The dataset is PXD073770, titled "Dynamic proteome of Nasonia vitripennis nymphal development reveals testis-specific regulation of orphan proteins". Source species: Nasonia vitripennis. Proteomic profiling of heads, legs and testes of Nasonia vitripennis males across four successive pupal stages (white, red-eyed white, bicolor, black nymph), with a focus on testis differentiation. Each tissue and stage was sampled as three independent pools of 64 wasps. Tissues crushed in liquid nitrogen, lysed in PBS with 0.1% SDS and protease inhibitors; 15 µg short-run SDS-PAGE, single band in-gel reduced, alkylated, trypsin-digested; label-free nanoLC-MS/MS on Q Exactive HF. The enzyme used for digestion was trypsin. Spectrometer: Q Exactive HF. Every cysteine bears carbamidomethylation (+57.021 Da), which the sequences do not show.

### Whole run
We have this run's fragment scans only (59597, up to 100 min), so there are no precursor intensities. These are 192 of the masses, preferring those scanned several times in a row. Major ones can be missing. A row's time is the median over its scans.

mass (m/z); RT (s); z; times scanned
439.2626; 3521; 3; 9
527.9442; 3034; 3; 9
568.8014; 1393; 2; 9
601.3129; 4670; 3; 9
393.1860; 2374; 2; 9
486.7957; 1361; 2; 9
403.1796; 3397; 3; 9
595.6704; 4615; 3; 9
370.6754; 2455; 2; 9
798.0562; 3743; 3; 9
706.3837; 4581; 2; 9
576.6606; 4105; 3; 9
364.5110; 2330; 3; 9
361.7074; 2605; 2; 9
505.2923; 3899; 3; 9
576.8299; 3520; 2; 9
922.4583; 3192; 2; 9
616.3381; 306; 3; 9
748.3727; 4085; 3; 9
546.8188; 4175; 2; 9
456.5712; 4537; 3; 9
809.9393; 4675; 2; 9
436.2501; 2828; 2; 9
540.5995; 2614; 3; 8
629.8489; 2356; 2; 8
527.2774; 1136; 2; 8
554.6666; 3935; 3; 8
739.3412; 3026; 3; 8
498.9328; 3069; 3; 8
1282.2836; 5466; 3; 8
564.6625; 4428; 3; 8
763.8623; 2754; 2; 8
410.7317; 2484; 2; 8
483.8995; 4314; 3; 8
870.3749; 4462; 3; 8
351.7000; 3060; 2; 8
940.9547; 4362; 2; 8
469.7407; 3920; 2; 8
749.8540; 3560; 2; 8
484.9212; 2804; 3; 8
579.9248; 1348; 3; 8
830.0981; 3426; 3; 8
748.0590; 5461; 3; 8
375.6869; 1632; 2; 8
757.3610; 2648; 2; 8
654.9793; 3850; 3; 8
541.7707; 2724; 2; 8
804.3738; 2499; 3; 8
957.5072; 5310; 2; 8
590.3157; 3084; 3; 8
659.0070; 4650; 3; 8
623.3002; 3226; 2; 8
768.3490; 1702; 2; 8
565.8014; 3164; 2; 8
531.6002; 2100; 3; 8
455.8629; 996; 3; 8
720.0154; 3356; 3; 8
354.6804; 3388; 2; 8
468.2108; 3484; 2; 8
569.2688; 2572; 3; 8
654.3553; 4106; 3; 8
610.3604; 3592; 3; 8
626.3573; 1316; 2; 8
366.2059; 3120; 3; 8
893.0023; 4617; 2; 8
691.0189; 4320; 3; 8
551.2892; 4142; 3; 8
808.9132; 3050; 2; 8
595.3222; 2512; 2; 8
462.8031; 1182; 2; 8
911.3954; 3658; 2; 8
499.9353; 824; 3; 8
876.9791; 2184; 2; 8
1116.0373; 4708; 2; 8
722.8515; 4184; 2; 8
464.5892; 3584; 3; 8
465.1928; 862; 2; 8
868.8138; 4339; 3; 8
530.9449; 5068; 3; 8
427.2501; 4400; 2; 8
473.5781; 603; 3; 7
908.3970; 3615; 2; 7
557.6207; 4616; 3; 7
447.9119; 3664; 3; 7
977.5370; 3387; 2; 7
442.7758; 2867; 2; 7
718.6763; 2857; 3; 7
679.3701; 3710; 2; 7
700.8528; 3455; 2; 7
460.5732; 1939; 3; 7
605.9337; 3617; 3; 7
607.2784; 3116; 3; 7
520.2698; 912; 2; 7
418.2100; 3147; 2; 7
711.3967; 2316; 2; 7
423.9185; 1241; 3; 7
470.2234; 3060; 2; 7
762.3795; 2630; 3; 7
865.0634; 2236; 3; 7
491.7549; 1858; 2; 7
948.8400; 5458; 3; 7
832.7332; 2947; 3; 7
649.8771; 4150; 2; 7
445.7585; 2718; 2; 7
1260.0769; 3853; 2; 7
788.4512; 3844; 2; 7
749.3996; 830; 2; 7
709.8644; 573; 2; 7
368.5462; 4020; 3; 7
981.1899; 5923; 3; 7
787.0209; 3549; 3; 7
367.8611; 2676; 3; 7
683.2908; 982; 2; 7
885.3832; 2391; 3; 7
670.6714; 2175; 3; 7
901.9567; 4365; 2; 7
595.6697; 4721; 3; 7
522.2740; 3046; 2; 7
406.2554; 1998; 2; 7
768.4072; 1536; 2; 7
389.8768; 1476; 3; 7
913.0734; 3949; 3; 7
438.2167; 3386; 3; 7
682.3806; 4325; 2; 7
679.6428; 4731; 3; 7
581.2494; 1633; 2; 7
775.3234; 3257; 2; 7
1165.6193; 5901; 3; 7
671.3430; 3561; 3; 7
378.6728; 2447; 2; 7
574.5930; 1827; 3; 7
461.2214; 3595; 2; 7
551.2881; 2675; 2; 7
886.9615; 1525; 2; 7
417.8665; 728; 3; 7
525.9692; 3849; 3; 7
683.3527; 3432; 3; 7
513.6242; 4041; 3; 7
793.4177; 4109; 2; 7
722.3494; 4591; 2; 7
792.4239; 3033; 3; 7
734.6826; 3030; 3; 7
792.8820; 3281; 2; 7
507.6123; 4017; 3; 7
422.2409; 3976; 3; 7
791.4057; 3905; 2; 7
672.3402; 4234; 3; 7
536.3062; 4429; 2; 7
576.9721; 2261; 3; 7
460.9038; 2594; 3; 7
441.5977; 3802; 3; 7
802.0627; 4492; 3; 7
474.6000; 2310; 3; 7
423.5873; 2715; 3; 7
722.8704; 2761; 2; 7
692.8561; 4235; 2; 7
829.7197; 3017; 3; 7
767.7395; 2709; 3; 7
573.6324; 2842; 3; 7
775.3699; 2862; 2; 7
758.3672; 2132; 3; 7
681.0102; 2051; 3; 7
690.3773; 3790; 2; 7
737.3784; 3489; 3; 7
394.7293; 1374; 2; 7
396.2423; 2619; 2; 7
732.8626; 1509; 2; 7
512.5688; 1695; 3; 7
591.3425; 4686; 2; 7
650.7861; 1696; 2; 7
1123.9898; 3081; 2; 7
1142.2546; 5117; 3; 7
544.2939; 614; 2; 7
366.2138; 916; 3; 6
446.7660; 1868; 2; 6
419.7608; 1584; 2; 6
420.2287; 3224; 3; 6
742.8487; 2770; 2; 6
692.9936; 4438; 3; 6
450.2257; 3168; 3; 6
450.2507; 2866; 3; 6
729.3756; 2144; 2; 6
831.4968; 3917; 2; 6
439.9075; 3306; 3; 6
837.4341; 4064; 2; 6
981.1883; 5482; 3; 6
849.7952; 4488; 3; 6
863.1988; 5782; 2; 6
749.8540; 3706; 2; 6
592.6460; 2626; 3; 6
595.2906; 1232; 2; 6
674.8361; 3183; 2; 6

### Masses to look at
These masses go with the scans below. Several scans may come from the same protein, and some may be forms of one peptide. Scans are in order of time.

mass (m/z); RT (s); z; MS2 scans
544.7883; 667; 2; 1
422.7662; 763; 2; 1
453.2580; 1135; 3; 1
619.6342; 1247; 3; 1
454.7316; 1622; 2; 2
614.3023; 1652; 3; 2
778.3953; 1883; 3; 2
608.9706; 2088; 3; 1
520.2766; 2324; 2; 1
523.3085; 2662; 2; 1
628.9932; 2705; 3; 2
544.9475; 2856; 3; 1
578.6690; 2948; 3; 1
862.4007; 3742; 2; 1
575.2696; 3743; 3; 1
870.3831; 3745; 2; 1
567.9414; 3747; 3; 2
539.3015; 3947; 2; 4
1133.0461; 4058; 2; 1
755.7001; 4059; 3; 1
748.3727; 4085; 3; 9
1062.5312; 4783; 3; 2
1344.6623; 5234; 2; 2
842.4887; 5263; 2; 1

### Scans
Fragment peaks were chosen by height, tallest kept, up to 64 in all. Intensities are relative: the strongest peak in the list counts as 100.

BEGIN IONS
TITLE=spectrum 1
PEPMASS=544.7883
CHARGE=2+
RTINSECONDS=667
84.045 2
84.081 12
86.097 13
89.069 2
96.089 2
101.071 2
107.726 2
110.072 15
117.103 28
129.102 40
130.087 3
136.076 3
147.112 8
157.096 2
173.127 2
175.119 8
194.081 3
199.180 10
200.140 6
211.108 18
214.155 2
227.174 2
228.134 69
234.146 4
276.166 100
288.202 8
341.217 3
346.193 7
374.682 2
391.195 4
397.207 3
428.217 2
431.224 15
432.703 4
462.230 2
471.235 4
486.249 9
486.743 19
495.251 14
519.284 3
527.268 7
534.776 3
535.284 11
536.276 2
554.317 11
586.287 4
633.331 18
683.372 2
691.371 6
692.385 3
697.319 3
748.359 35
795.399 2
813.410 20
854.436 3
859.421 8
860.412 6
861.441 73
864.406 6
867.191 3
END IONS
Fragment ions:
immonium Q-NH3	84.05
immonium K-NH3	84.08
immonium L/I	86.10
immonium Q	101.07
y1	175.12
a2	200.14
b2-NH3	211.11
b2	228.13
y2	276.17
b3	341.22
y6(2+)	374.68
y3	391.20
y7(2+)	431.22
y8-H2O(2+)	486.25
y8-NH3(2+)	486.74
y8(2+)	495.25
y4	519.28
p-NH3(2+)	536.28
y5	633.33
y6	748.36
b7-H2O	795.40
b7	813.41
y7	861.44
Possible sequences: {"VQIDNKDTR": 0.99}
Protein: Coatomer subunit delta (A0A7M7G9J5)

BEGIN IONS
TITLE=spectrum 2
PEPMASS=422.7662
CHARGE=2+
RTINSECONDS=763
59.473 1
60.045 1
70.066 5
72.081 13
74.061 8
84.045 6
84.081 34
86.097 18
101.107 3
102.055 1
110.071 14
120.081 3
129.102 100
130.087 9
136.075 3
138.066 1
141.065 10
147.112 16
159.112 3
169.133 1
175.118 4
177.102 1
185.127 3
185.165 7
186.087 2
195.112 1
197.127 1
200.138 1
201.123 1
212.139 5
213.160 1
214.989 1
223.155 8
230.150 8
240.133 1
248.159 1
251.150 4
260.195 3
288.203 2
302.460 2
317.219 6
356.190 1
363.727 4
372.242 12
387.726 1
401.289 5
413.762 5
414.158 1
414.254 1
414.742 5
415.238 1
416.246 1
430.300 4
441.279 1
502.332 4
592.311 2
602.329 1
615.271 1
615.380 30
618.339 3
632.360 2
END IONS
Fragment ions:
a1	74.06
immonium Q-NH3	84.05
immonium K-NH3	84.08
immonium L/I	86.10
immonium K	101.11
y1-H2O	129.10
y1-NH3	130.09
y1	147.11
b2-H2O	212.14
b2	230.15
y2	260.20
y3	317.22
int(GQIG)	356.19
y7-NH3(2+)	363.73
y7(2+)	372.24
p-H2O(2+)	413.76
p-NH3(2+)	414.25
y4	430.30
y6	615.38
Possible sequences: {"TKGQIGLK": 0.95}
Protein: Coatomer subunit delta (A0A7M7G9J5)

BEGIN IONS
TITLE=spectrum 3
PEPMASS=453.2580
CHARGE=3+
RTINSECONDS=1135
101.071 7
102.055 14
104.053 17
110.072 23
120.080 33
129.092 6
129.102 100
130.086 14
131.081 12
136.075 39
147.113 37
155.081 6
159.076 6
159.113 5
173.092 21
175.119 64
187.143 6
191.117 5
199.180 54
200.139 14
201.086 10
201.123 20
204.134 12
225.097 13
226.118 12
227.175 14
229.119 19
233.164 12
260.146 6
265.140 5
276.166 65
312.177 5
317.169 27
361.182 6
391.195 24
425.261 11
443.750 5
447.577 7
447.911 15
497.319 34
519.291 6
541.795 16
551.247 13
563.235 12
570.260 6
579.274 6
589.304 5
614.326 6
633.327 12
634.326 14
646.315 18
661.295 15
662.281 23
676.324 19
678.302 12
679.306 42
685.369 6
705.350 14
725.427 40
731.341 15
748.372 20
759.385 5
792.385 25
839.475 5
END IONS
Relative to scan 1, the neutral mass is about 269.19 Da heavier. Shared peaks include scan 1's y1, y2, y3, y4, y5 and y6. Moved by the same mass: scan 1's b2 to 497.32 (b4 here).
Fragment ions:
immonium Q	101.07
y1	175.12
y4(2+)	260.15
y2	276.17
y5(2+)	317.17
y3	391.20
p-NH3(3+)	447.58
b4	497.32
y4	519.29
b9(2+)	541.80
y10-NH3(2+)	614.33
y5	633.33
b6	725.43
y6-NH3	731.34
y6	748.37
b7	839.48
Possible sequences: {"IRVQIDNKDTR": 0.99}
Protein: Coatomer subunit delta (A0A7M7G9J5)

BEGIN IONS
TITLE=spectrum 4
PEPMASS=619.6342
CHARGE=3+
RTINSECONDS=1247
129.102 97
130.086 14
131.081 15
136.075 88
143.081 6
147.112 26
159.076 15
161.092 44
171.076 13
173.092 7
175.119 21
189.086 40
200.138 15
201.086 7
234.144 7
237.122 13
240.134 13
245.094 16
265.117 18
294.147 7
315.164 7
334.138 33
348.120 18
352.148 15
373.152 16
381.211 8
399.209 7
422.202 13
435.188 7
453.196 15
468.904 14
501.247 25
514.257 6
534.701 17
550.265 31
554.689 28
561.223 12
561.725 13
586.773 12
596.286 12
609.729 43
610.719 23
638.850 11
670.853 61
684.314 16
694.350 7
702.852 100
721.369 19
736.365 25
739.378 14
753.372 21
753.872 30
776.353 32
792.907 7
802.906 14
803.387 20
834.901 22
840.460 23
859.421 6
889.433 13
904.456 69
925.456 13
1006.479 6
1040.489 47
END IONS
Fragment ions:
y1-H2O	129.10
y1-NH3	130.09
int(AS-CO)	131.08
immonium Y	136.08
y1	147.11
int(AS)	159.08
a2	161.09
b2-H2O	171.08
b2	189.09
int(YT-CO)	237.12
int(PM[Oxidation])	245.09
int(YT)	265.12
y2	294.15
int(ASVG)	315.16
b3-H2O	334.14
b3	352.15
int(PM[Oxidation]Q)	373.15
y4	422.20
b4-H2O	435.19
b4	453.20
int(PM[Oxidation]QK)	501.25
y6	550.27
y14-CH4SO(2+)	670.85
y14(2+)	702.85
y15-CH4SO(2+)	721.37
y8	736.37
y15(2+)	753.37
y15(2+) 13C	753.87
y16-CH4SO(2+)	802.91
y16(2+)	834.90
y10-CH4SO	840.46
b8-CH4SO	889.43
y10	904.46
Possible sequences: {"TSYTPM[Oxidation]QKPASVGAGAM[Oxidation]K": 0.99}
Protein: Coatomer subunit delta (A0A7M7G9J5)

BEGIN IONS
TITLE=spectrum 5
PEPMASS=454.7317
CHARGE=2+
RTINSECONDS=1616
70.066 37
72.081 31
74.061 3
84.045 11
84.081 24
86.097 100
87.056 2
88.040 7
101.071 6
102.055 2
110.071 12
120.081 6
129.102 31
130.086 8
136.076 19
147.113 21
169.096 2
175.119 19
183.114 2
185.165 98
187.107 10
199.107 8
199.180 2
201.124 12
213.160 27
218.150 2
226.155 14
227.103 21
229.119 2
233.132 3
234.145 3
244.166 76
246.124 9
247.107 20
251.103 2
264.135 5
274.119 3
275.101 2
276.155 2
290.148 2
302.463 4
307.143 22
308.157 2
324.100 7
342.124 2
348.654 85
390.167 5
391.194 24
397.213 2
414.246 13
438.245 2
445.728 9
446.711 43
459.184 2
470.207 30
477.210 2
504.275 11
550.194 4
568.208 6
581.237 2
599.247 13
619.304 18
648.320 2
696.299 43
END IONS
Fragment ions:
immonium P	70.07
immonium V	72.08
immonium E-H2O	84.05
immonium K-NH3	84.08
immonium L/I	86.10
immonium E	102.06
y1-H2O	129.10
y1-NH3	130.09
immonium Y	136.08
y1	147.11
a2	185.17
int(PE-CO)	199.11
b2	213.16
int(PE)	227.10
y2	307.14
int(YC)	324.10
y5(2+)	348.65
int(PEY)	390.17
p-H2O(2+)	445.73
y3	470.21
int(PEYC)	550.19
y4-H2O	581.24
y4	599.25
y5	696.30
Possible sequences: {"VIPEYCK": 0.99}
Protein: Coatomer subunit delta (A0A7M7G9J5)

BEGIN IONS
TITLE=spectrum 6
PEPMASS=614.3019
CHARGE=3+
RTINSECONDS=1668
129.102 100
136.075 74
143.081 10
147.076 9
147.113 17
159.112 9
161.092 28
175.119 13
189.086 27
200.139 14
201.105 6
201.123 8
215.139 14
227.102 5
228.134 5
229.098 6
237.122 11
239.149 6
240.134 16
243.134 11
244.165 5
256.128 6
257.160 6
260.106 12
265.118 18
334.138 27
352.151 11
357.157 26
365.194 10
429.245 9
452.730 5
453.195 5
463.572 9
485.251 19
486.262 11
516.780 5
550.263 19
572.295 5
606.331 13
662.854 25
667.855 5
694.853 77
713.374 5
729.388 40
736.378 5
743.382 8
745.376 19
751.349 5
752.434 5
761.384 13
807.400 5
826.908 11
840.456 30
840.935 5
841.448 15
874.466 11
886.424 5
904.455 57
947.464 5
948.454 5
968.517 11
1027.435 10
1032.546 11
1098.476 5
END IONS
Compared with scan 4, the neutral mass is about 16.00 Da lighter. The peaks in common include that scan's b2, b3, b4, y1, y6 and y10. Shifted by that mass, divided by the ion's charge: scan 4's y14(2+) to 694.85, y15(2+) to 745.38, y16(2+) to 826.91.
Fragment ions:
y1-H2O	129.10
immonium Y	136.08
y1	147.11
a2	161.09
b2	189.09
int(PM-CO)	201.11
int(VGA)	228.13
int(PM)	229.10
int(YT-CO)	237.12
int(PAS)	256.13
int(QK)	257.16
int(MQ)	260.11
int(YT)	265.12
b3-H2O	334.14
b3	352.15
int(PMQ)	357.16
y5-CH4SO	429.25
y10(2+)	452.73
b4	453.20
int(PMQK)	485.25
y6-CH4SO	486.26
y11(2+)	516.78
y6	550.26
y12-NH3(2+)	572.30
y14-CH4SO(2+)	662.85
y14(2+)	694.85
y15-CH4SO(2+)	713.37
y15(2+)	745.38
y9	807.40
y16(2+)	826.91
y10-CH4SO	840.46
y10	904.46
y11	1032.55
Possible sequences: {"TSYTPMQKPASVGAGAM[Oxidation]K": 0.99}
Protein: Coatomer subunit delta (A0A7M7G9J5)

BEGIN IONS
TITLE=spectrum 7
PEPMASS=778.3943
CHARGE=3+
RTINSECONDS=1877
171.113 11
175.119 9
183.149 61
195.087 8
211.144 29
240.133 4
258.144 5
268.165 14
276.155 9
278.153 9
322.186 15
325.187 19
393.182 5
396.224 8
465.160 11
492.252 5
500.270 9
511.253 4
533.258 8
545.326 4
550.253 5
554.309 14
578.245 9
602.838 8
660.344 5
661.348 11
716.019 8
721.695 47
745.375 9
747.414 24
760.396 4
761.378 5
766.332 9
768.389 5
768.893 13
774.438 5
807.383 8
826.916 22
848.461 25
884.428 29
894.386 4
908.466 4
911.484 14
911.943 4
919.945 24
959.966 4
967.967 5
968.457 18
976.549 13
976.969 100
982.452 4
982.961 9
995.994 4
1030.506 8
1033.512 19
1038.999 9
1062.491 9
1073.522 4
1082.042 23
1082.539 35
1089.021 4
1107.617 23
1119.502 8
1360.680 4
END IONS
Fragment ions:
b2	171.11
int(PI-CO)	183.15
int(PI)	211.14
y2-H2O	258.14
b3	268.17
y2	276.16
int(PIN)	325.19
int(APIN)	396.22
int(PINAD)	511.25
y4	533.26
y9(2+)	554.31
y5	661.35
y19(3+)	721.70
y20(3+)	745.38
b8	768.39
y6	774.44
y14(2+)	826.92
y15(2+)	884.43
y7	911.48
y16(2+)	919.95
y17-H2O(2+)	967.97
y17-NH3(2+)	968.46
y17(2+)	976.97
y18(2+)	1033.51
y19-NH3(2+)	1073.52
y19(2+)	1082.04
y19(2+) 13C	1082.54
y9	1107.62
Possible sequences: {"VAPINADSTNNEPVHLKQEEK": 0.99}
Protein: Coatomer subunit delta (A0A7M7G9J5)
Likely interfering peptide: YADDLKTPAKEFR/2 at m/z 777.40, with y1 175.12, y2 322.19, b4 465.16, b5 578.25, y6 747.41, b7 807.38, y7 848.46

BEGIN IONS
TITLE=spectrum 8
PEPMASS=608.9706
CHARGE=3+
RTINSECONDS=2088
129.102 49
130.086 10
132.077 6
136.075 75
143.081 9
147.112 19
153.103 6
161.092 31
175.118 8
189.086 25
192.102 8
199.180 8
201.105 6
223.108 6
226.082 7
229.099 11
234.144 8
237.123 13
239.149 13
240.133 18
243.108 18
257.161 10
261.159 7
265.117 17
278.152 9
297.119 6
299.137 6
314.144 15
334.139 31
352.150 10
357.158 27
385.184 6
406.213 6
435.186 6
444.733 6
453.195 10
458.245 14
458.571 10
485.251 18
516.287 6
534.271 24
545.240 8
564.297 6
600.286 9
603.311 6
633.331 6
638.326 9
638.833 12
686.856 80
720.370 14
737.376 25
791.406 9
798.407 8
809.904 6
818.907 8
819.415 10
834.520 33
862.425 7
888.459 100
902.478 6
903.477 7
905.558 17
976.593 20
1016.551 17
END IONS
Relative to scan 6, this peptide measures about 15.99 Da lighter. The peaks in common include that scan's b2, b3, b4 and y1. Moved by the same mass, divided by the ion's charge: scan 6's y6 to 534.27, y9 to 791.41, y10 to 888.46, y10(2+) to 444.73, y11 to 1016.55.
Fragment ions:
y1-H2O	129.10
y1-NH3	130.09
immonium Y	136.08
y1	147.11
a2	161.09
b2	189.09
int(PM-CO)	201.11
int(PM)	229.10
int(YT-CO)	237.12
int(QK)	257.16
int(YT)	265.12
y2	278.15
b3-H2O	334.14
b3	352.15
int(PMQ)	357.16
y4	406.21
b4-H2O	435.19
y10(2+)	444.73
b4	453.20
int(PMQK)	485.25
y6	534.27
y12-NH3(2+)	564.30
y7	633.33
y13(2+)	638.33
y13(2+) 13C	638.83
y14(2+)	686.86
y8	720.37
y15(2+)	737.38
y9	791.41
y16-H2O(2+)	809.90
y16(2+)	818.91
y16(2+) 13C	819.42
y17(2+)	862.43
y10	888.46
y11	1016.55
Possible sequences: {"TSYTPMQKPASVGAGAMK": 0.99}
Protein: Coatomer subunit delta (A0A7M7G9J5)

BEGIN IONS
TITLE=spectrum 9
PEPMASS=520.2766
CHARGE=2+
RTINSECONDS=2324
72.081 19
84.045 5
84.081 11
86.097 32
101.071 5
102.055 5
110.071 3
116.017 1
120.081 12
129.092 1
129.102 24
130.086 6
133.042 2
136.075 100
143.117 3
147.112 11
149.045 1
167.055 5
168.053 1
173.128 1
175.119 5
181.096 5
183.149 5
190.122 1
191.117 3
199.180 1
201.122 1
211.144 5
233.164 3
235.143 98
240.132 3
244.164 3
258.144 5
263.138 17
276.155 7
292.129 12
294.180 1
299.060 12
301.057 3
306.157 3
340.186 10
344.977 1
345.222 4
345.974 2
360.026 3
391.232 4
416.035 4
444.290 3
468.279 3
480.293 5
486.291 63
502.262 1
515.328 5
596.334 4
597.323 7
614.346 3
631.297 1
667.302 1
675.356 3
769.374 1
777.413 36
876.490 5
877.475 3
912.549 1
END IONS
Fragment ions:
immonium V	72.08
immonium E-H2O	84.05
immonium K-NH3	84.08
immonium L/I	86.10
immonium Q	101.07
immonium E	102.06
y1-H2O	129.10
y1-NH3	130.09
immonium Y	136.08
y1	147.11
int(PL-CO)	183.15
int(PL)	211.14
a2	235.14
y2-H2O	258.14
b2	263.14
y2	276.16
int(YQ)	292.13
int(PLE)	340.19
y4-H2O	468.28
y4	486.29
int(YQPL)	502.26
y5-H2O	596.33
y5-NH3	597.32
y5	614.35
y6	777.41
Possible sequences: {"YVYQPLEK": 0.99}
Protein: Coatomer subunit delta (A0A7M7G9J5)

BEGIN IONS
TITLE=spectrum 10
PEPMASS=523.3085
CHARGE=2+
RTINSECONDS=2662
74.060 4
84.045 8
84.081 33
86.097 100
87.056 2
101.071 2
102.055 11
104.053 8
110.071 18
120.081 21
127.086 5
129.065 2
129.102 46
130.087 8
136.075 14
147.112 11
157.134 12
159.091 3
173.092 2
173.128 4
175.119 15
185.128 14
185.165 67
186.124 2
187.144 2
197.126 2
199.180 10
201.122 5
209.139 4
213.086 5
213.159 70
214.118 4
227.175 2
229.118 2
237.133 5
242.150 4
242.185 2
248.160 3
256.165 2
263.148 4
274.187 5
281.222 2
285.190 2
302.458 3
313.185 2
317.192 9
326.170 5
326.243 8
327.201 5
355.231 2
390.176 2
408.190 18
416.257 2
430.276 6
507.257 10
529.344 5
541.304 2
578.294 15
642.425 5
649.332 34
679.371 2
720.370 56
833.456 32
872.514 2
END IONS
Fragment ions:
immonium T	74.06
immonium K-NH3	84.08
immonium L/I	86.10
y1-H2O	129.10
y1-NH3	130.09
y1	147.11
int(IA-CO)	157.13
int(IA)	185.13
a2	185.17
int(LI-CO)	199.18
b2	213.16
int(AAA)	214.12
int(LI)	227.18
int(AAV)	242.15
y2	248.16
int(IAA)	256.17
int(AAAV)	313.19
b3	326.24
int(IAAA)	327.20
y3-H2O	390.18
y3	408.19
y4	507.26
y5	578.29
y6	649.33
y7	720.37
y8	833.46
Possible sequences: {"VLIAAAVCTK": 0.99}
Protein: Coatomer subunit delta (A0A7M7G9J5)

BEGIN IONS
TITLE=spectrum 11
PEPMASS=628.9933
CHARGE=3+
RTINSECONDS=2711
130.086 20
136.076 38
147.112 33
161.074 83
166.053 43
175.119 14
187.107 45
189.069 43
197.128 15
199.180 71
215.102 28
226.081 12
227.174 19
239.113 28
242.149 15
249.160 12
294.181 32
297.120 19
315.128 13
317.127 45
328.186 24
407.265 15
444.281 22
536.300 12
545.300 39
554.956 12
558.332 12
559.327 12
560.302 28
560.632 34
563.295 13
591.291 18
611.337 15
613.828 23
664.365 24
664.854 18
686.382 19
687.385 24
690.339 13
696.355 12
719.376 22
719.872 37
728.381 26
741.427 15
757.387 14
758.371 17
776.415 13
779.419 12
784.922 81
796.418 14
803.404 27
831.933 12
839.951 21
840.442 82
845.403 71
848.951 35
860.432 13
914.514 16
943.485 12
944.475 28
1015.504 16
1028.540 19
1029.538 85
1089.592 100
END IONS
Fragment ions:
y1-NH3	130.09
y1	147.11
a2	161.07
int(VD-CO)	187.11
b2	189.07
int(VD)	215.10
int(TH)	239.11
int(QL)	242.15
y2	294.18
b3	317.13
y3	407.27
y9(2+)	545.30
y10(2+)	613.83
y12-H2O(2+)	719.38
y12-NH3(2+)	719.87
y12(2+)	728.38
y13-NH3(2+)	776.42
y13(2+)	784.92
y14-H2O(2+)	839.95
y14-NH3(2+)	840.44
y14(2+)	848.95
y9	1089.59
Possible sequences: {"GMQLQTHPNVDKELFK": 0.99}
Protein: Coatomer subunit delta (A0A7M7G9J5)

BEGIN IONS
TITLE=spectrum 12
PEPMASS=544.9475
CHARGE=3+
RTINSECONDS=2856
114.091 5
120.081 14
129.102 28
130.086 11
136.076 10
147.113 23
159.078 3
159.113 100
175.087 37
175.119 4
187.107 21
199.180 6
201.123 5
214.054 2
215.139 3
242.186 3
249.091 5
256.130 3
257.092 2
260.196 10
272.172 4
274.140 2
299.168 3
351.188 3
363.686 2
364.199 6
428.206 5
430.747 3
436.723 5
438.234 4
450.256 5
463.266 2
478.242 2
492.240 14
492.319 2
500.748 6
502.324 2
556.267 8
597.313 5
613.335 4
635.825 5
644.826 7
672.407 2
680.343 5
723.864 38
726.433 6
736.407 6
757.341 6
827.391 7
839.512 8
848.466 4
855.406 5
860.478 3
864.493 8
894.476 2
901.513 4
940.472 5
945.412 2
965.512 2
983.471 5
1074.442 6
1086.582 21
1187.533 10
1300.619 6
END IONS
Fragment ions: no assignments
Possible sequences: none found

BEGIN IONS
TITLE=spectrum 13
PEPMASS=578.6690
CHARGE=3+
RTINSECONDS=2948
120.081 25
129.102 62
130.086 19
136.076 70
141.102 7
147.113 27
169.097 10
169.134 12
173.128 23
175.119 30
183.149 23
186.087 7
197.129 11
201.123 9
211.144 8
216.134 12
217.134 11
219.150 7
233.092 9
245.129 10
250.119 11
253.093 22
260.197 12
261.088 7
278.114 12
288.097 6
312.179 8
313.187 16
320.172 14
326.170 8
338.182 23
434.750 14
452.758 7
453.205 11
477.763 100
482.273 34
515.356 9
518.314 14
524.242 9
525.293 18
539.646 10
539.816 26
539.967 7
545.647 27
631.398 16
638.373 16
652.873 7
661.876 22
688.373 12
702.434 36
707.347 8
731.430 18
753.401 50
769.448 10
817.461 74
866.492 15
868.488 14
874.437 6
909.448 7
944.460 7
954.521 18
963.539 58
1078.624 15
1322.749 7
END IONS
Fragment ions:
immonium F	120.08
y1-H2O	129.10
y1-NH3	130.09
y1	147.11
a2	169.13
b2	197.13
y2	260.20
int(PSK)	313.19
y8(2+)	434.75
y5	515.36
y10(2+)	539.82
y15(3+)	545.65
b6-H2O	638.37
y12-H2O(2+)	652.87
y12(2+)	661.88
b13(2+)	688.37
y7	731.43
y14(2+)	769.45
y8	868.49
y10	1078.62
y12	1322.75
Possible sequences: {"VPSKPFPLHTDVGVLK": 0.99}
Protein: Coatomer subunit delta (A0A7M7G9J5)

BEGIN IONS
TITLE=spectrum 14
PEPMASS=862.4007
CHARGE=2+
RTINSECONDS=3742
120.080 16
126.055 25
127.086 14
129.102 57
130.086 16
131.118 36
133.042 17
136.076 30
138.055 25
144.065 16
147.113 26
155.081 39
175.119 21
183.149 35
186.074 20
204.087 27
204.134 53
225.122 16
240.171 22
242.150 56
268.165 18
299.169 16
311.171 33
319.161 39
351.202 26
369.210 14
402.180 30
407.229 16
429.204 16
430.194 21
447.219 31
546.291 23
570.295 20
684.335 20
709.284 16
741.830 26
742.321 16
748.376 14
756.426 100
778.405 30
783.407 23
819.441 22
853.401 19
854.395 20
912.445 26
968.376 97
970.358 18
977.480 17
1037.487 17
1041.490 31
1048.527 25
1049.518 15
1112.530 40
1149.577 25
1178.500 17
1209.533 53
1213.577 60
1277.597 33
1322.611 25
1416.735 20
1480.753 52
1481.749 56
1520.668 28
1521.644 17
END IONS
Fragment ions:
y1-H2O	129.10
y1-NH3	130.09
immonium C(cam)	133.04
y1	147.11
y2	204.13
b3	242.15
y3	319.16
b4	402.18
y4-NH3	430.19
y4	447.22
y5	546.29
y14(2+)	741.83
y7	756.43
p-H2O(2+)	853.40
b10	968.38
y12	1209.53
y13	1322.61
b15	1520.67
Possible sequences: {"AGLCIGDSGDPLVQDGK + a sodium ion in place of a proton (+21.982 Da) (site open)": 0.90}
Protein: Peptidase S1 domain-containing protein (100114610, A0A7M7IQW6)

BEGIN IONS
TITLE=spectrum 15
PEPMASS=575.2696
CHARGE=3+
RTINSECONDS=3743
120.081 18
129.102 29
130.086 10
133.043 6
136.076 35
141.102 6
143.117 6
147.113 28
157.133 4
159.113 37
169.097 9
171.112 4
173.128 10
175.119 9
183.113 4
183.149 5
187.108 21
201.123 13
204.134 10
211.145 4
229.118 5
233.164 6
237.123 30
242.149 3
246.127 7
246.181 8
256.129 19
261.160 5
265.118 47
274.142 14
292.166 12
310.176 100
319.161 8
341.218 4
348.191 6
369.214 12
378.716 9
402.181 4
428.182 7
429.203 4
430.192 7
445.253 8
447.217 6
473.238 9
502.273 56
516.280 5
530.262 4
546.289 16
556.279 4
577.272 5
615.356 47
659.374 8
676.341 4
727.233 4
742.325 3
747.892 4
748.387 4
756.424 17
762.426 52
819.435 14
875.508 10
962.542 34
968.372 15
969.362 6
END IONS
The same neutral mass as scan 14, in a different charge state and at about the same time. A modification may sit on another residue here, which would move the fragments between the two sites. Recurring here: scan 14's b4, b10, y1, y2, y3, y4, y5 and y7.
Fragment ions:
y1-H2O	129.10
y1-NH3	130.09
immonium C(cam)	133.04
y1	147.11
y2-NH3	187.11
y2	204.13
b3	242.15
y3	319.16
y7(2+)	378.72
b4	402.18
y4-H2O	429.20
y4-NH3	430.19
y4	447.22
y5	546.29
y6	659.37
y7	756.42
b10	968.37
Possible sequences: {"AGLCIGDSGDPLVQDGK + a sodium ion in place of a proton (+21.982 Da) (site open)": 0.90}
Protein: Peptidase S1 domain-containing protein (100114610, A0A7M7IQW6)

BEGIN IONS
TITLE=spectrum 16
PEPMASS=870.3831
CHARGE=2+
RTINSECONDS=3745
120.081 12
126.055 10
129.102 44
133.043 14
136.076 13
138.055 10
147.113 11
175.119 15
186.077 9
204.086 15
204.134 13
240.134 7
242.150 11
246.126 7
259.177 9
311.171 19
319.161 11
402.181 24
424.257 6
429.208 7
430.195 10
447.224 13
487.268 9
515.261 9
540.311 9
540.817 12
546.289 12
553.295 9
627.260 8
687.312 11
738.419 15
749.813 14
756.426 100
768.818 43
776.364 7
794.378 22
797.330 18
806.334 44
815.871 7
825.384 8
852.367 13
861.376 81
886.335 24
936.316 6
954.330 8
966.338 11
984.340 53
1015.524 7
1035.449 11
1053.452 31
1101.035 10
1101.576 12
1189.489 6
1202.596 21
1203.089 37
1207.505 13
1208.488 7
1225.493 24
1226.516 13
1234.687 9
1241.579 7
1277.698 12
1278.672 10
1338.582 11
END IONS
Relative to scan 15, the neutral mass is about 15.96 Da heavier. Shared peaks include that scan's b3, b4, y1, y2, y3, y4, y5 and y7. Moved by the same mass: that scan's b10 to 984.34.
Fragment ions:
y1-H2O	129.10
immonium C(cam)	133.04
y1	147.11
y2	204.13
b3	242.15
y3	319.16
b4	402.18
y4-H2O	429.21
y4-NH3	430.20
y4	447.22
a5	487.27
b5	515.26
y5	546.29
int(PLVQD)	553.30
b7	687.31
y7-H2O	738.42
y14(2+)	749.81
y7	756.43
p-H2O(2+)	861.38
b10-H2O	966.34
b10	984.34
y10-H2O	1035.45
y10	1053.45
y12	1225.49
y13	1338.58
Possible sequences: {"AGLCIGDSGDPLVQDGK with a calcium ion in place of two protons (+37.947 Da) (unlocalised)": 0.90}
Protein: Peptidase S1 domain-containing protein (100114610, A0A7M7IQW6)

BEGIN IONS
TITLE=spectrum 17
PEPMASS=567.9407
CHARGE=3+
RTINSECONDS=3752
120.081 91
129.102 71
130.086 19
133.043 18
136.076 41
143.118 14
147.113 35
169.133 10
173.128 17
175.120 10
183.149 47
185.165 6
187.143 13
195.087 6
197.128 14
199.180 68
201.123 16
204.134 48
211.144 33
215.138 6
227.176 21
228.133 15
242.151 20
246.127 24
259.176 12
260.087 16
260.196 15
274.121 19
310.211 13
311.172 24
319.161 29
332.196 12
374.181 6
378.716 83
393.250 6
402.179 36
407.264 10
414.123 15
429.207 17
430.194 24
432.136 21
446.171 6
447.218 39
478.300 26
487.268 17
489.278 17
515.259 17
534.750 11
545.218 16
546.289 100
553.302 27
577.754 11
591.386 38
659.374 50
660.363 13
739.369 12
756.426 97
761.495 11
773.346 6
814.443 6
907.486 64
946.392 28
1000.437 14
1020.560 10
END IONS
Relative to scan 14, this peptide measures about 21.99 Da lighter. Recurring here: scan 14's b3, b4, y1, y2, y3, y4, y5 and y7. Moved by the same mass: that scan's b10 to 946.39.
Fragment ions:
y1-H2O	129.10
y1-NH3	130.09
immonium C(cam)	133.04
y1	147.11
y2	204.13
b3	242.15
int(GDS)	260.09
int(PLV)	310.21
y3	319.16
y7(2+)	378.72
b4	402.18
y4-H2O	429.21
y4-NH3	430.19
int(CIGD)	446.17
y4	447.22
a5	487.27
b5	515.26
y5	546.29
int(PLVQD)	553.30
y6	659.37
y7	756.43
b10	946.39
Possible sequences: {"AGLCIGDSGDPLVQDGK": 0.99}
Protein: Peptidase S1 domain-containing protein (100114610, A0A7M7IQW6)

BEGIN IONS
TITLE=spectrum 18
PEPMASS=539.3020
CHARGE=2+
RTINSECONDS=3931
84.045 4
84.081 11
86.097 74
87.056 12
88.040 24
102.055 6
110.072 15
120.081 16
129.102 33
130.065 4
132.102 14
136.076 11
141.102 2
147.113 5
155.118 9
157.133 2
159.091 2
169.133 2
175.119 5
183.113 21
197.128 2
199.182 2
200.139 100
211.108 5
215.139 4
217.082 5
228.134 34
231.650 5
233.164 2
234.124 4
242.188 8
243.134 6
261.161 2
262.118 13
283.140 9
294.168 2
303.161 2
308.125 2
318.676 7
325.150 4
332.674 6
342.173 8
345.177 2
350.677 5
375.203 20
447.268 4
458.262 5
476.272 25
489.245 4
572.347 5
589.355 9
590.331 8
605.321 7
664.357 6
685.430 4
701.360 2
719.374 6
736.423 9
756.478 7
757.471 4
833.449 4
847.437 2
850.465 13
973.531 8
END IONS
Fragment ions:
immonium E-H2O	84.05
immonium K-NH3	84.08
immonium L/I	86.10
a1	87.06
immonium E	102.06
immonium F	120.08
y1	132.10
a2	200.14
b2-NH3	211.11
int(SE)	217.08
b2	228.13
int(FI-CO)	233.16
int(NF-CO)	234.12
int(IK)	242.19
y2-H2O	243.13
int(FI)	261.16
int(NF)	262.12
b3-NH3	325.15
b3	342.17
int(KSE)	345.18
int(LNF)	375.20
y4-H2O	458.26
y4	476.27
b4	489.25
y5	589.36
y6	736.42
y7	850.47
Possible sequences: {"NLNFIKSEL": 0.99}
Protein: Peptidase S1 domain-containing protein (100114610, A0A7M7IQW6)

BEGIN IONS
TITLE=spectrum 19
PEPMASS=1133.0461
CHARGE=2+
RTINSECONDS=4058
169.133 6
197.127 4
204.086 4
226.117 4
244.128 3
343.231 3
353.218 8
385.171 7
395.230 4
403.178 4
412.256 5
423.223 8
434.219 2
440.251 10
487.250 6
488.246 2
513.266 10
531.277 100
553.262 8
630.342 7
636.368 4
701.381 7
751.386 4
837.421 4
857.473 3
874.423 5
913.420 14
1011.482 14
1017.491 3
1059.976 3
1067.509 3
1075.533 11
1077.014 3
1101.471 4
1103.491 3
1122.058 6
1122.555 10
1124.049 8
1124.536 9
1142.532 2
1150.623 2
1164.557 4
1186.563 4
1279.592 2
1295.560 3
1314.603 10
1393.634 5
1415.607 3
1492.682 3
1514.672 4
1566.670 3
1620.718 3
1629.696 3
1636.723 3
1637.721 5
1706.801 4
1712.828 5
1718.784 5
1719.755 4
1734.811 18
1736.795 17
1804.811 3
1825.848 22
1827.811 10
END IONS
Fragment ions:
int(PV-CO)	169.13
int(PV)	197.13
b2-H2O	226.12
b2	244.13
int(PGTE)	385.17
a4	412.26
b4-NH3	423.22
y4	434.22
b4	440.25
y5-H2O	513.27
y5	531.28
y6	630.34
b6	636.37
y7	701.38
y9	857.47
y17(2+)	913.42
y19(2+)	1011.48
y10	1017.49
b20(2+)	1059.98
y20(2+)	1075.53
p-H2O(2+)	1124.05
p-NH3(2+)	1124.54
y11	1164.56
y12	1279.59
y13	1393.63
y14	1492.68
y15	1629.70
a16	1706.80
b16	1734.81
y17	1825.85
Possible sequences: {"DKPVPVDVNDFCGVAVPGTEK + a sodium ion in place of a proton (+21.982 Da) (site open)": 0.90}
Protein: Peptidase S1 domain-containing protein (100114610, A0A7M7IQW6)

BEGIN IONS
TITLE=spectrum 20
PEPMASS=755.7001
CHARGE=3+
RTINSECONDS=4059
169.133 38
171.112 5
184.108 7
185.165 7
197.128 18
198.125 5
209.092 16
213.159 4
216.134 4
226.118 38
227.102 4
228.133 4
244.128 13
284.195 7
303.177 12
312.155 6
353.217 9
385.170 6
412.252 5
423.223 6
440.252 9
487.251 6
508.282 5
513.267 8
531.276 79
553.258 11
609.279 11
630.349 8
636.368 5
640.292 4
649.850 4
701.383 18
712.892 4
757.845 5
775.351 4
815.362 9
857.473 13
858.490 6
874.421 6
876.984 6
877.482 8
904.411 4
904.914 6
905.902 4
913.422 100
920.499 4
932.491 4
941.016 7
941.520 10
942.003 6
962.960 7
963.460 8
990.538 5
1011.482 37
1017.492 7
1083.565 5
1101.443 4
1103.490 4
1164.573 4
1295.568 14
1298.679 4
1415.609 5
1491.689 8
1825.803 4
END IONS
The same neutral mass as scan 19, in a different charge state and at about the same time. A modification may sit on another residue here, which would move the fragments between the two sites. Recurring here: scan 19's y5, y6, y7, y9, y10, y11, y17(2+) and y19(2+).
Fragment ions:
int(PV-CO)	169.13
int(VA)	171.11
int(PV)	197.13
a2	216.13
b2-H2O	226.12
b2-NH3	227.10
int(GVA)	228.13
b2	244.13
int(PVD)	312.16
int(PGTE)	385.17
a4	412.25
b4-NH3	423.22
b4	440.25
y5-H2O	513.27
y5	531.28
y6	630.35
b6	636.37
y7	701.38
y14(2+)	757.85
y15(2+)	815.36
y9	857.47
y17-H2O(2+)	904.41
y17-NH3(2+)	904.91
y17(2+)	913.42
y18(2+)	962.96
y18(2+) 13C	963.46
y19(2+)	1011.48
y10	1017.49
y11	1164.57
y13	1415.61
Possible sequences: {"DKPVPVDVNDFCGVAVPGTEK and a sodium ion in place of a proton (+21.982 Da), position not fixed by the fragments": 0.90}
Protein: Peptidase S1 domain-containing protein (100114610, A0A7M7IQW6)

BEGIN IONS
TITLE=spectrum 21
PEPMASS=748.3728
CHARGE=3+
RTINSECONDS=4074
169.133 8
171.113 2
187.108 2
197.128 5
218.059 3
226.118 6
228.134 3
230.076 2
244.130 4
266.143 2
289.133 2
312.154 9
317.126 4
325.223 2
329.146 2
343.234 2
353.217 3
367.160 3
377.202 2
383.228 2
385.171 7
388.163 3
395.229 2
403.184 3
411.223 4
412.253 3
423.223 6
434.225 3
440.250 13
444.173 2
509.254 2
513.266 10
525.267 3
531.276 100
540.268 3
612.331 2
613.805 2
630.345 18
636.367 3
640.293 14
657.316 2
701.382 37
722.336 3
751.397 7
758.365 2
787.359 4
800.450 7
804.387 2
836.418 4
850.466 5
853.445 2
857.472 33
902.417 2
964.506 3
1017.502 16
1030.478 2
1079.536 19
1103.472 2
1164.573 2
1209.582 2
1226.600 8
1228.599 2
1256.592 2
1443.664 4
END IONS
Relative to scan 19, this peptide measures about 21.98 Da lighter. Recurring here: that scan's b6, y4, y5, y6, y7, y9, y10 and y11.
Fragment ions:
int(PV-CO)	169.13
int(VA)	171.11
int(PV)	197.13
int(CG)	218.06
b2-H2O	226.12
int(GVA)	228.13
int(ND)	230.08
b2	244.13
y5(2+)	266.14
int(PVD)	312.15
int(CGV)	317.13
int(KPV)	325.22
int(DVN)	329.15
y3	377.20
int(PGTE)	385.17
int(CGVA)	388.16
int(VPVD)	411.22
a4	412.25
b4-NH3	423.22
y4	434.23
b4	440.25
int(DVND)	444.17
y10(2+)	509.25
y5-H2O	513.27
int(PVDVN)	525.27
y5	531.28
b10(2+)	540.27
y6-H2O	612.33
b11(2+)	613.81
y6	630.35
b6	636.37
int(PVDVND)	640.29
y7	701.38
b13(2+)	722.34
b7	751.40
y8	800.45
b8	850.47
y9	857.47
b9	964.51
y10	1017.50
b10	1079.54
y11	1164.57
b11-NH3	1209.58
b11	1226.60
b13	1443.66
Possible sequences: {"DKPVPVDVNDFCGVAVPGTEK": 0.99}
Protein: Peptidase S1 domain-containing protein (100114610, A0A7M7IQW6)

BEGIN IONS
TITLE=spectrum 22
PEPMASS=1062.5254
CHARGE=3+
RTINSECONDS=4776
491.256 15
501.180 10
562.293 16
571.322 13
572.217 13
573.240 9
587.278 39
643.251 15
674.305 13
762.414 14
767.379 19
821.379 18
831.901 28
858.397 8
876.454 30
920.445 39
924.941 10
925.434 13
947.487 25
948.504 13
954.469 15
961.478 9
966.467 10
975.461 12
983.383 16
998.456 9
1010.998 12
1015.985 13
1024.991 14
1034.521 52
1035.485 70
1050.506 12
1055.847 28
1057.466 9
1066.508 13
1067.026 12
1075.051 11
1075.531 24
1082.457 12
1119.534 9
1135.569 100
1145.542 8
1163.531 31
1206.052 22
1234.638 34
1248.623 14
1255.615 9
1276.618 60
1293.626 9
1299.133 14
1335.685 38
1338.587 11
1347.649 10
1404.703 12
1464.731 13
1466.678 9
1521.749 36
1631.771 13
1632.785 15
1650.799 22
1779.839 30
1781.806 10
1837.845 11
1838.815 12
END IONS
Fragment ions:
y5	491.26
y6	562.29
b5	587.28
b6	674.31
y8	762.41
b13(2+)	767.38
b7	821.38
b14(2+)	831.90
y9	876.45
b8	920.45
b16(2+)	924.94
b16(2+) 13C	925.43
y10	947.49
y19(2+)	954.47
b17(2+)	975.46
y20(2+)	1011.00
b18-H2O(2+)	1015.99
b18(2+)	1024.99
y11	1034.52
b9	1035.49
p-H2O(3+)	1055.85
b19-H2O(2+)	1066.51
y21(2+)	1075.05
y12	1135.57
b10	1163.53
y13	1234.64
a11	1248.62
y24(2+)	1255.62
b11	1276.62
y25(2+)	1299.13
y14	1335.69
y26-H2O(2+)	1347.65
b12	1404.70
y15	1464.73
y16	1521.75
y17-H2O	1632.79
y17	1650.80
y18	1779.84
Possible sequences: {"SRDIDSFVDQLKEEGETVTSANSLASAGTR isolated at M+2": 0.99}
Protein: Coatomer subunit delta (A0A7M7G9J5)

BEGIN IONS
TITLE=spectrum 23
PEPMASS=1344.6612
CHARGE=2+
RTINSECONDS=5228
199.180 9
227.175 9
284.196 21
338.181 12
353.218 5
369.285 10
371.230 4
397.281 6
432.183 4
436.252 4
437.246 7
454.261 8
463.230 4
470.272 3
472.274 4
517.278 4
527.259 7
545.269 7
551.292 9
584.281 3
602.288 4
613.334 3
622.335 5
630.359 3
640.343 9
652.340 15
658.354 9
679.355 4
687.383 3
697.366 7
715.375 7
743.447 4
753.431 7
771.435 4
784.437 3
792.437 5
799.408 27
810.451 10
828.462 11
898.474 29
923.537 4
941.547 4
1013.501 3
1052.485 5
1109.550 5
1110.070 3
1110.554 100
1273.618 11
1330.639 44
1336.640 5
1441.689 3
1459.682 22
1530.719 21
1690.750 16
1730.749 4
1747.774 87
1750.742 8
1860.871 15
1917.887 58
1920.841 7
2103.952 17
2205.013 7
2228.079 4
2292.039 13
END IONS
Fragment ions:
a2	199.18
b2	227.18
b3	284.20
y2	338.18
a4	369.29
int(IGIS)	371.23
b4	397.28
int(STWG)	432.18
y3	437.25
y4	551.29
y5	652.34
a7	743.45
b7-H2O	753.43
b7	771.44
y6	799.41
b8-H2O	810.45
b8	828.46
y7	898.47
b9-H2O	923.54
b9	941.55
y8	1013.50
y18(2+)	1052.49
y9	1110.55
y10	1273.62
y11	1330.64
y12	1459.68
y13	1530.72
y14	1690.75
y15-NH3	1730.75
y15	1747.77
y16	1860.87
y17	1917.89
y18	2103.95
y19	2205.01
y20	2292.04
Possible sequences: {"LIGISTWGIGCAEGYPDVFTNVYR": 0.99}
Protein: Peptidase S1 domain-containing protein (100114610, A0A7M7IQW6)

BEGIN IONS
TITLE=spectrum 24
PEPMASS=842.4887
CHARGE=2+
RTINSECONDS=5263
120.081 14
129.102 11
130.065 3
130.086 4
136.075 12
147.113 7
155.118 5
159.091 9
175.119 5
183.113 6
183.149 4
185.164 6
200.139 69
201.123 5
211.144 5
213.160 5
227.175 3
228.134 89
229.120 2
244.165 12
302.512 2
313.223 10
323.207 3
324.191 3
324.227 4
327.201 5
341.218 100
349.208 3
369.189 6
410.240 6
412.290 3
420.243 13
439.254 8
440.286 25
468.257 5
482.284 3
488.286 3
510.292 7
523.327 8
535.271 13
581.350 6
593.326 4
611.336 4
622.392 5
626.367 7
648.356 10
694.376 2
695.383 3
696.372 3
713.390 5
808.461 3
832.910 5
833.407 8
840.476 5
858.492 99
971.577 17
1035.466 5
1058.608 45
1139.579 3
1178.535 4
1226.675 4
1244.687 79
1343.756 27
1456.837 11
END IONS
Fragment ions:
y1-H2O	129.10
y1-NH3	130.09
y1	147.11
immonium W	159.09
int(SI-H2O)	183.11
int(IP-CO)	183.15
int(LV-CO)	185.16
a2	200.14
int(SI)	201.12
int(IP)	211.14
int(LV)	213.16
int(IL)	227.18
b2	228.13
int(ID)	229.12
a3	313.22
b3-H2O	323.21
b3-NH3	324.19
int(IPI)	324.23
b3	341.22
y3	349.21
a4	412.29
y4	420.24
int(PIID)	439.25
b4	440.29
int(PIIDA)	510.29
y5	535.27
int(PIIDAT)	611.34
b5	626.37
y6	648.36
b6-H2O	695.38
b6-NH3	696.37
b6	713.39
y8-H2O	840.48
y8	858.49
y9	971.58
y10	1058.61
y11-H2O	1226.68
y11	1244.69
y12	1343.76
y13	1456.84
Possible sequences: {"NILVWSIPIIDATTK": 0.99}
Protein: Coatomer subunit delta (A0A7M7G9J5)

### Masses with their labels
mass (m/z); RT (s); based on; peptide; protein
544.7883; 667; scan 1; VQIDNKDTR; Coatomer subunit delta (A0A7M7G9J5)
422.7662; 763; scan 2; TKGQIGLK; Coatomer subunit delta (A0A7M7G9J5)
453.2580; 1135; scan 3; IRVQIDNKDTR; Coatomer subunit delta (A0A7M7G9J5)
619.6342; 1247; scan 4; TSYTPM[Oxidation]QKPASVGAGAM[Oxidation]K; Coatomer subunit delta (A0A7M7G9J5)
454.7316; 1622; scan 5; VIPEYCK; Coatomer subunit delta (A0A7M7G9J5)
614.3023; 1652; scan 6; TSYTPMQKPASVGAGAM[Oxidation]K; Coatomer subunit delta (A0A7M7G9J5)
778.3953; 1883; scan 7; VAPINADSTNNEPVHLKQEEK; Coatomer subunit delta (A0A7M7G9J5)
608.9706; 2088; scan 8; TSYTPMQKPASVGAGAMK; Coatomer subunit delta (A0A7M7G9J5)
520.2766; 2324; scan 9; YVYQPLEK; Coatomer subunit delta (A0A7M7G9J5)
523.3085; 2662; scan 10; VLIAAAVCTK; Coatomer subunit delta (A0A7M7G9J5)
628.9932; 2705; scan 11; GMQLQTHPNVDKELFK; Coatomer subunit delta (A0A7M7G9J5)
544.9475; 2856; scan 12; no label; -
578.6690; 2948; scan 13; VPSKPFPLHTDVGVLK; Coatomer subunit delta (A0A7M7G9J5)
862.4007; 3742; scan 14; AGLCIGDSGDPLVQDGK and a sodium ion in place of a proton (+21.982 Da), position not fixed by the fragments; Peptidase S1 domain-containing protein (A0A7M7IQW6)
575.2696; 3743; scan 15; AGLCIGDSGDPLVQDGK and a sodium ion in place of a proton (+21.982 Da), position not fixed by the fragments; Peptidase S1 domain-containing protein (A0A7M7IQW6)
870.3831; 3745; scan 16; AGLCIGDSGDPLVQDGK, carrying a calcium ion in place of two protons (+37.947 Da) at an undetermined site; Peptidase S1 domain-containing protein (A0A7M7IQW6)
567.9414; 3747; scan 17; AGLCIGDSGDPLVQDGK; Peptidase S1 domain-containing protein (A0A7M7IQW6)
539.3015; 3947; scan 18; NLNFIKSEL; Peptidase S1 domain-containing protein (A0A7M7IQW6)
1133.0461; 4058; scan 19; DKPVPVDVNDFCGVAVPGTEK with a sodium ion in place of a proton (+21.982 Da) (unlocalised); Peptidase S1 domain-containing protein (A0A7M7IQW6)
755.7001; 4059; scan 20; DKPVPVDVNDFCGVAVPGTEK + a sodium ion in place of a proton (+21.982 Da) (site open); Peptidase S1 domain-containing protein (A0A7M7IQW6)
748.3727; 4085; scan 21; DKPVPVDVNDFCGVAVPGTEK; Peptidase S1 domain-containing protein (A0A7M7IQW6)
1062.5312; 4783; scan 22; SRDIDSFVDQLKEEGETVTSANSLASAGTR isolated at M+2; Coatomer subunit delta (A0A7M7G9J5)
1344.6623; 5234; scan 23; LIGISTWGIGCAEGYPDVFTNVYR; Peptidase S1 domain-containing protein (A0A7M7IQW6)
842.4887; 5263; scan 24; NILVWSIPIIDATTK; Coatomer subunit delta (A0A7M7G9J5)

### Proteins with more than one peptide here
- Scans 1, 2, 3, 4, 5, 6, 7, 8, 9, 10, 11, 13, 22 and 24: 12 peptides of Coatomer subunit delta (A0A7M7G9J5). These scans cover residues 2-11, 56-63, 89-95, 214-231, 236-286, 318-368 and 441-455 of its 517 residues.
- Scans 14, 15, 16, 17, 18, 19, 20, 21 and 23: 4 peptides of Peptidase S1 domain-containing protein (100114610, A0A7M7IQW6). These scans cover residues 192-262 of its 262 residues.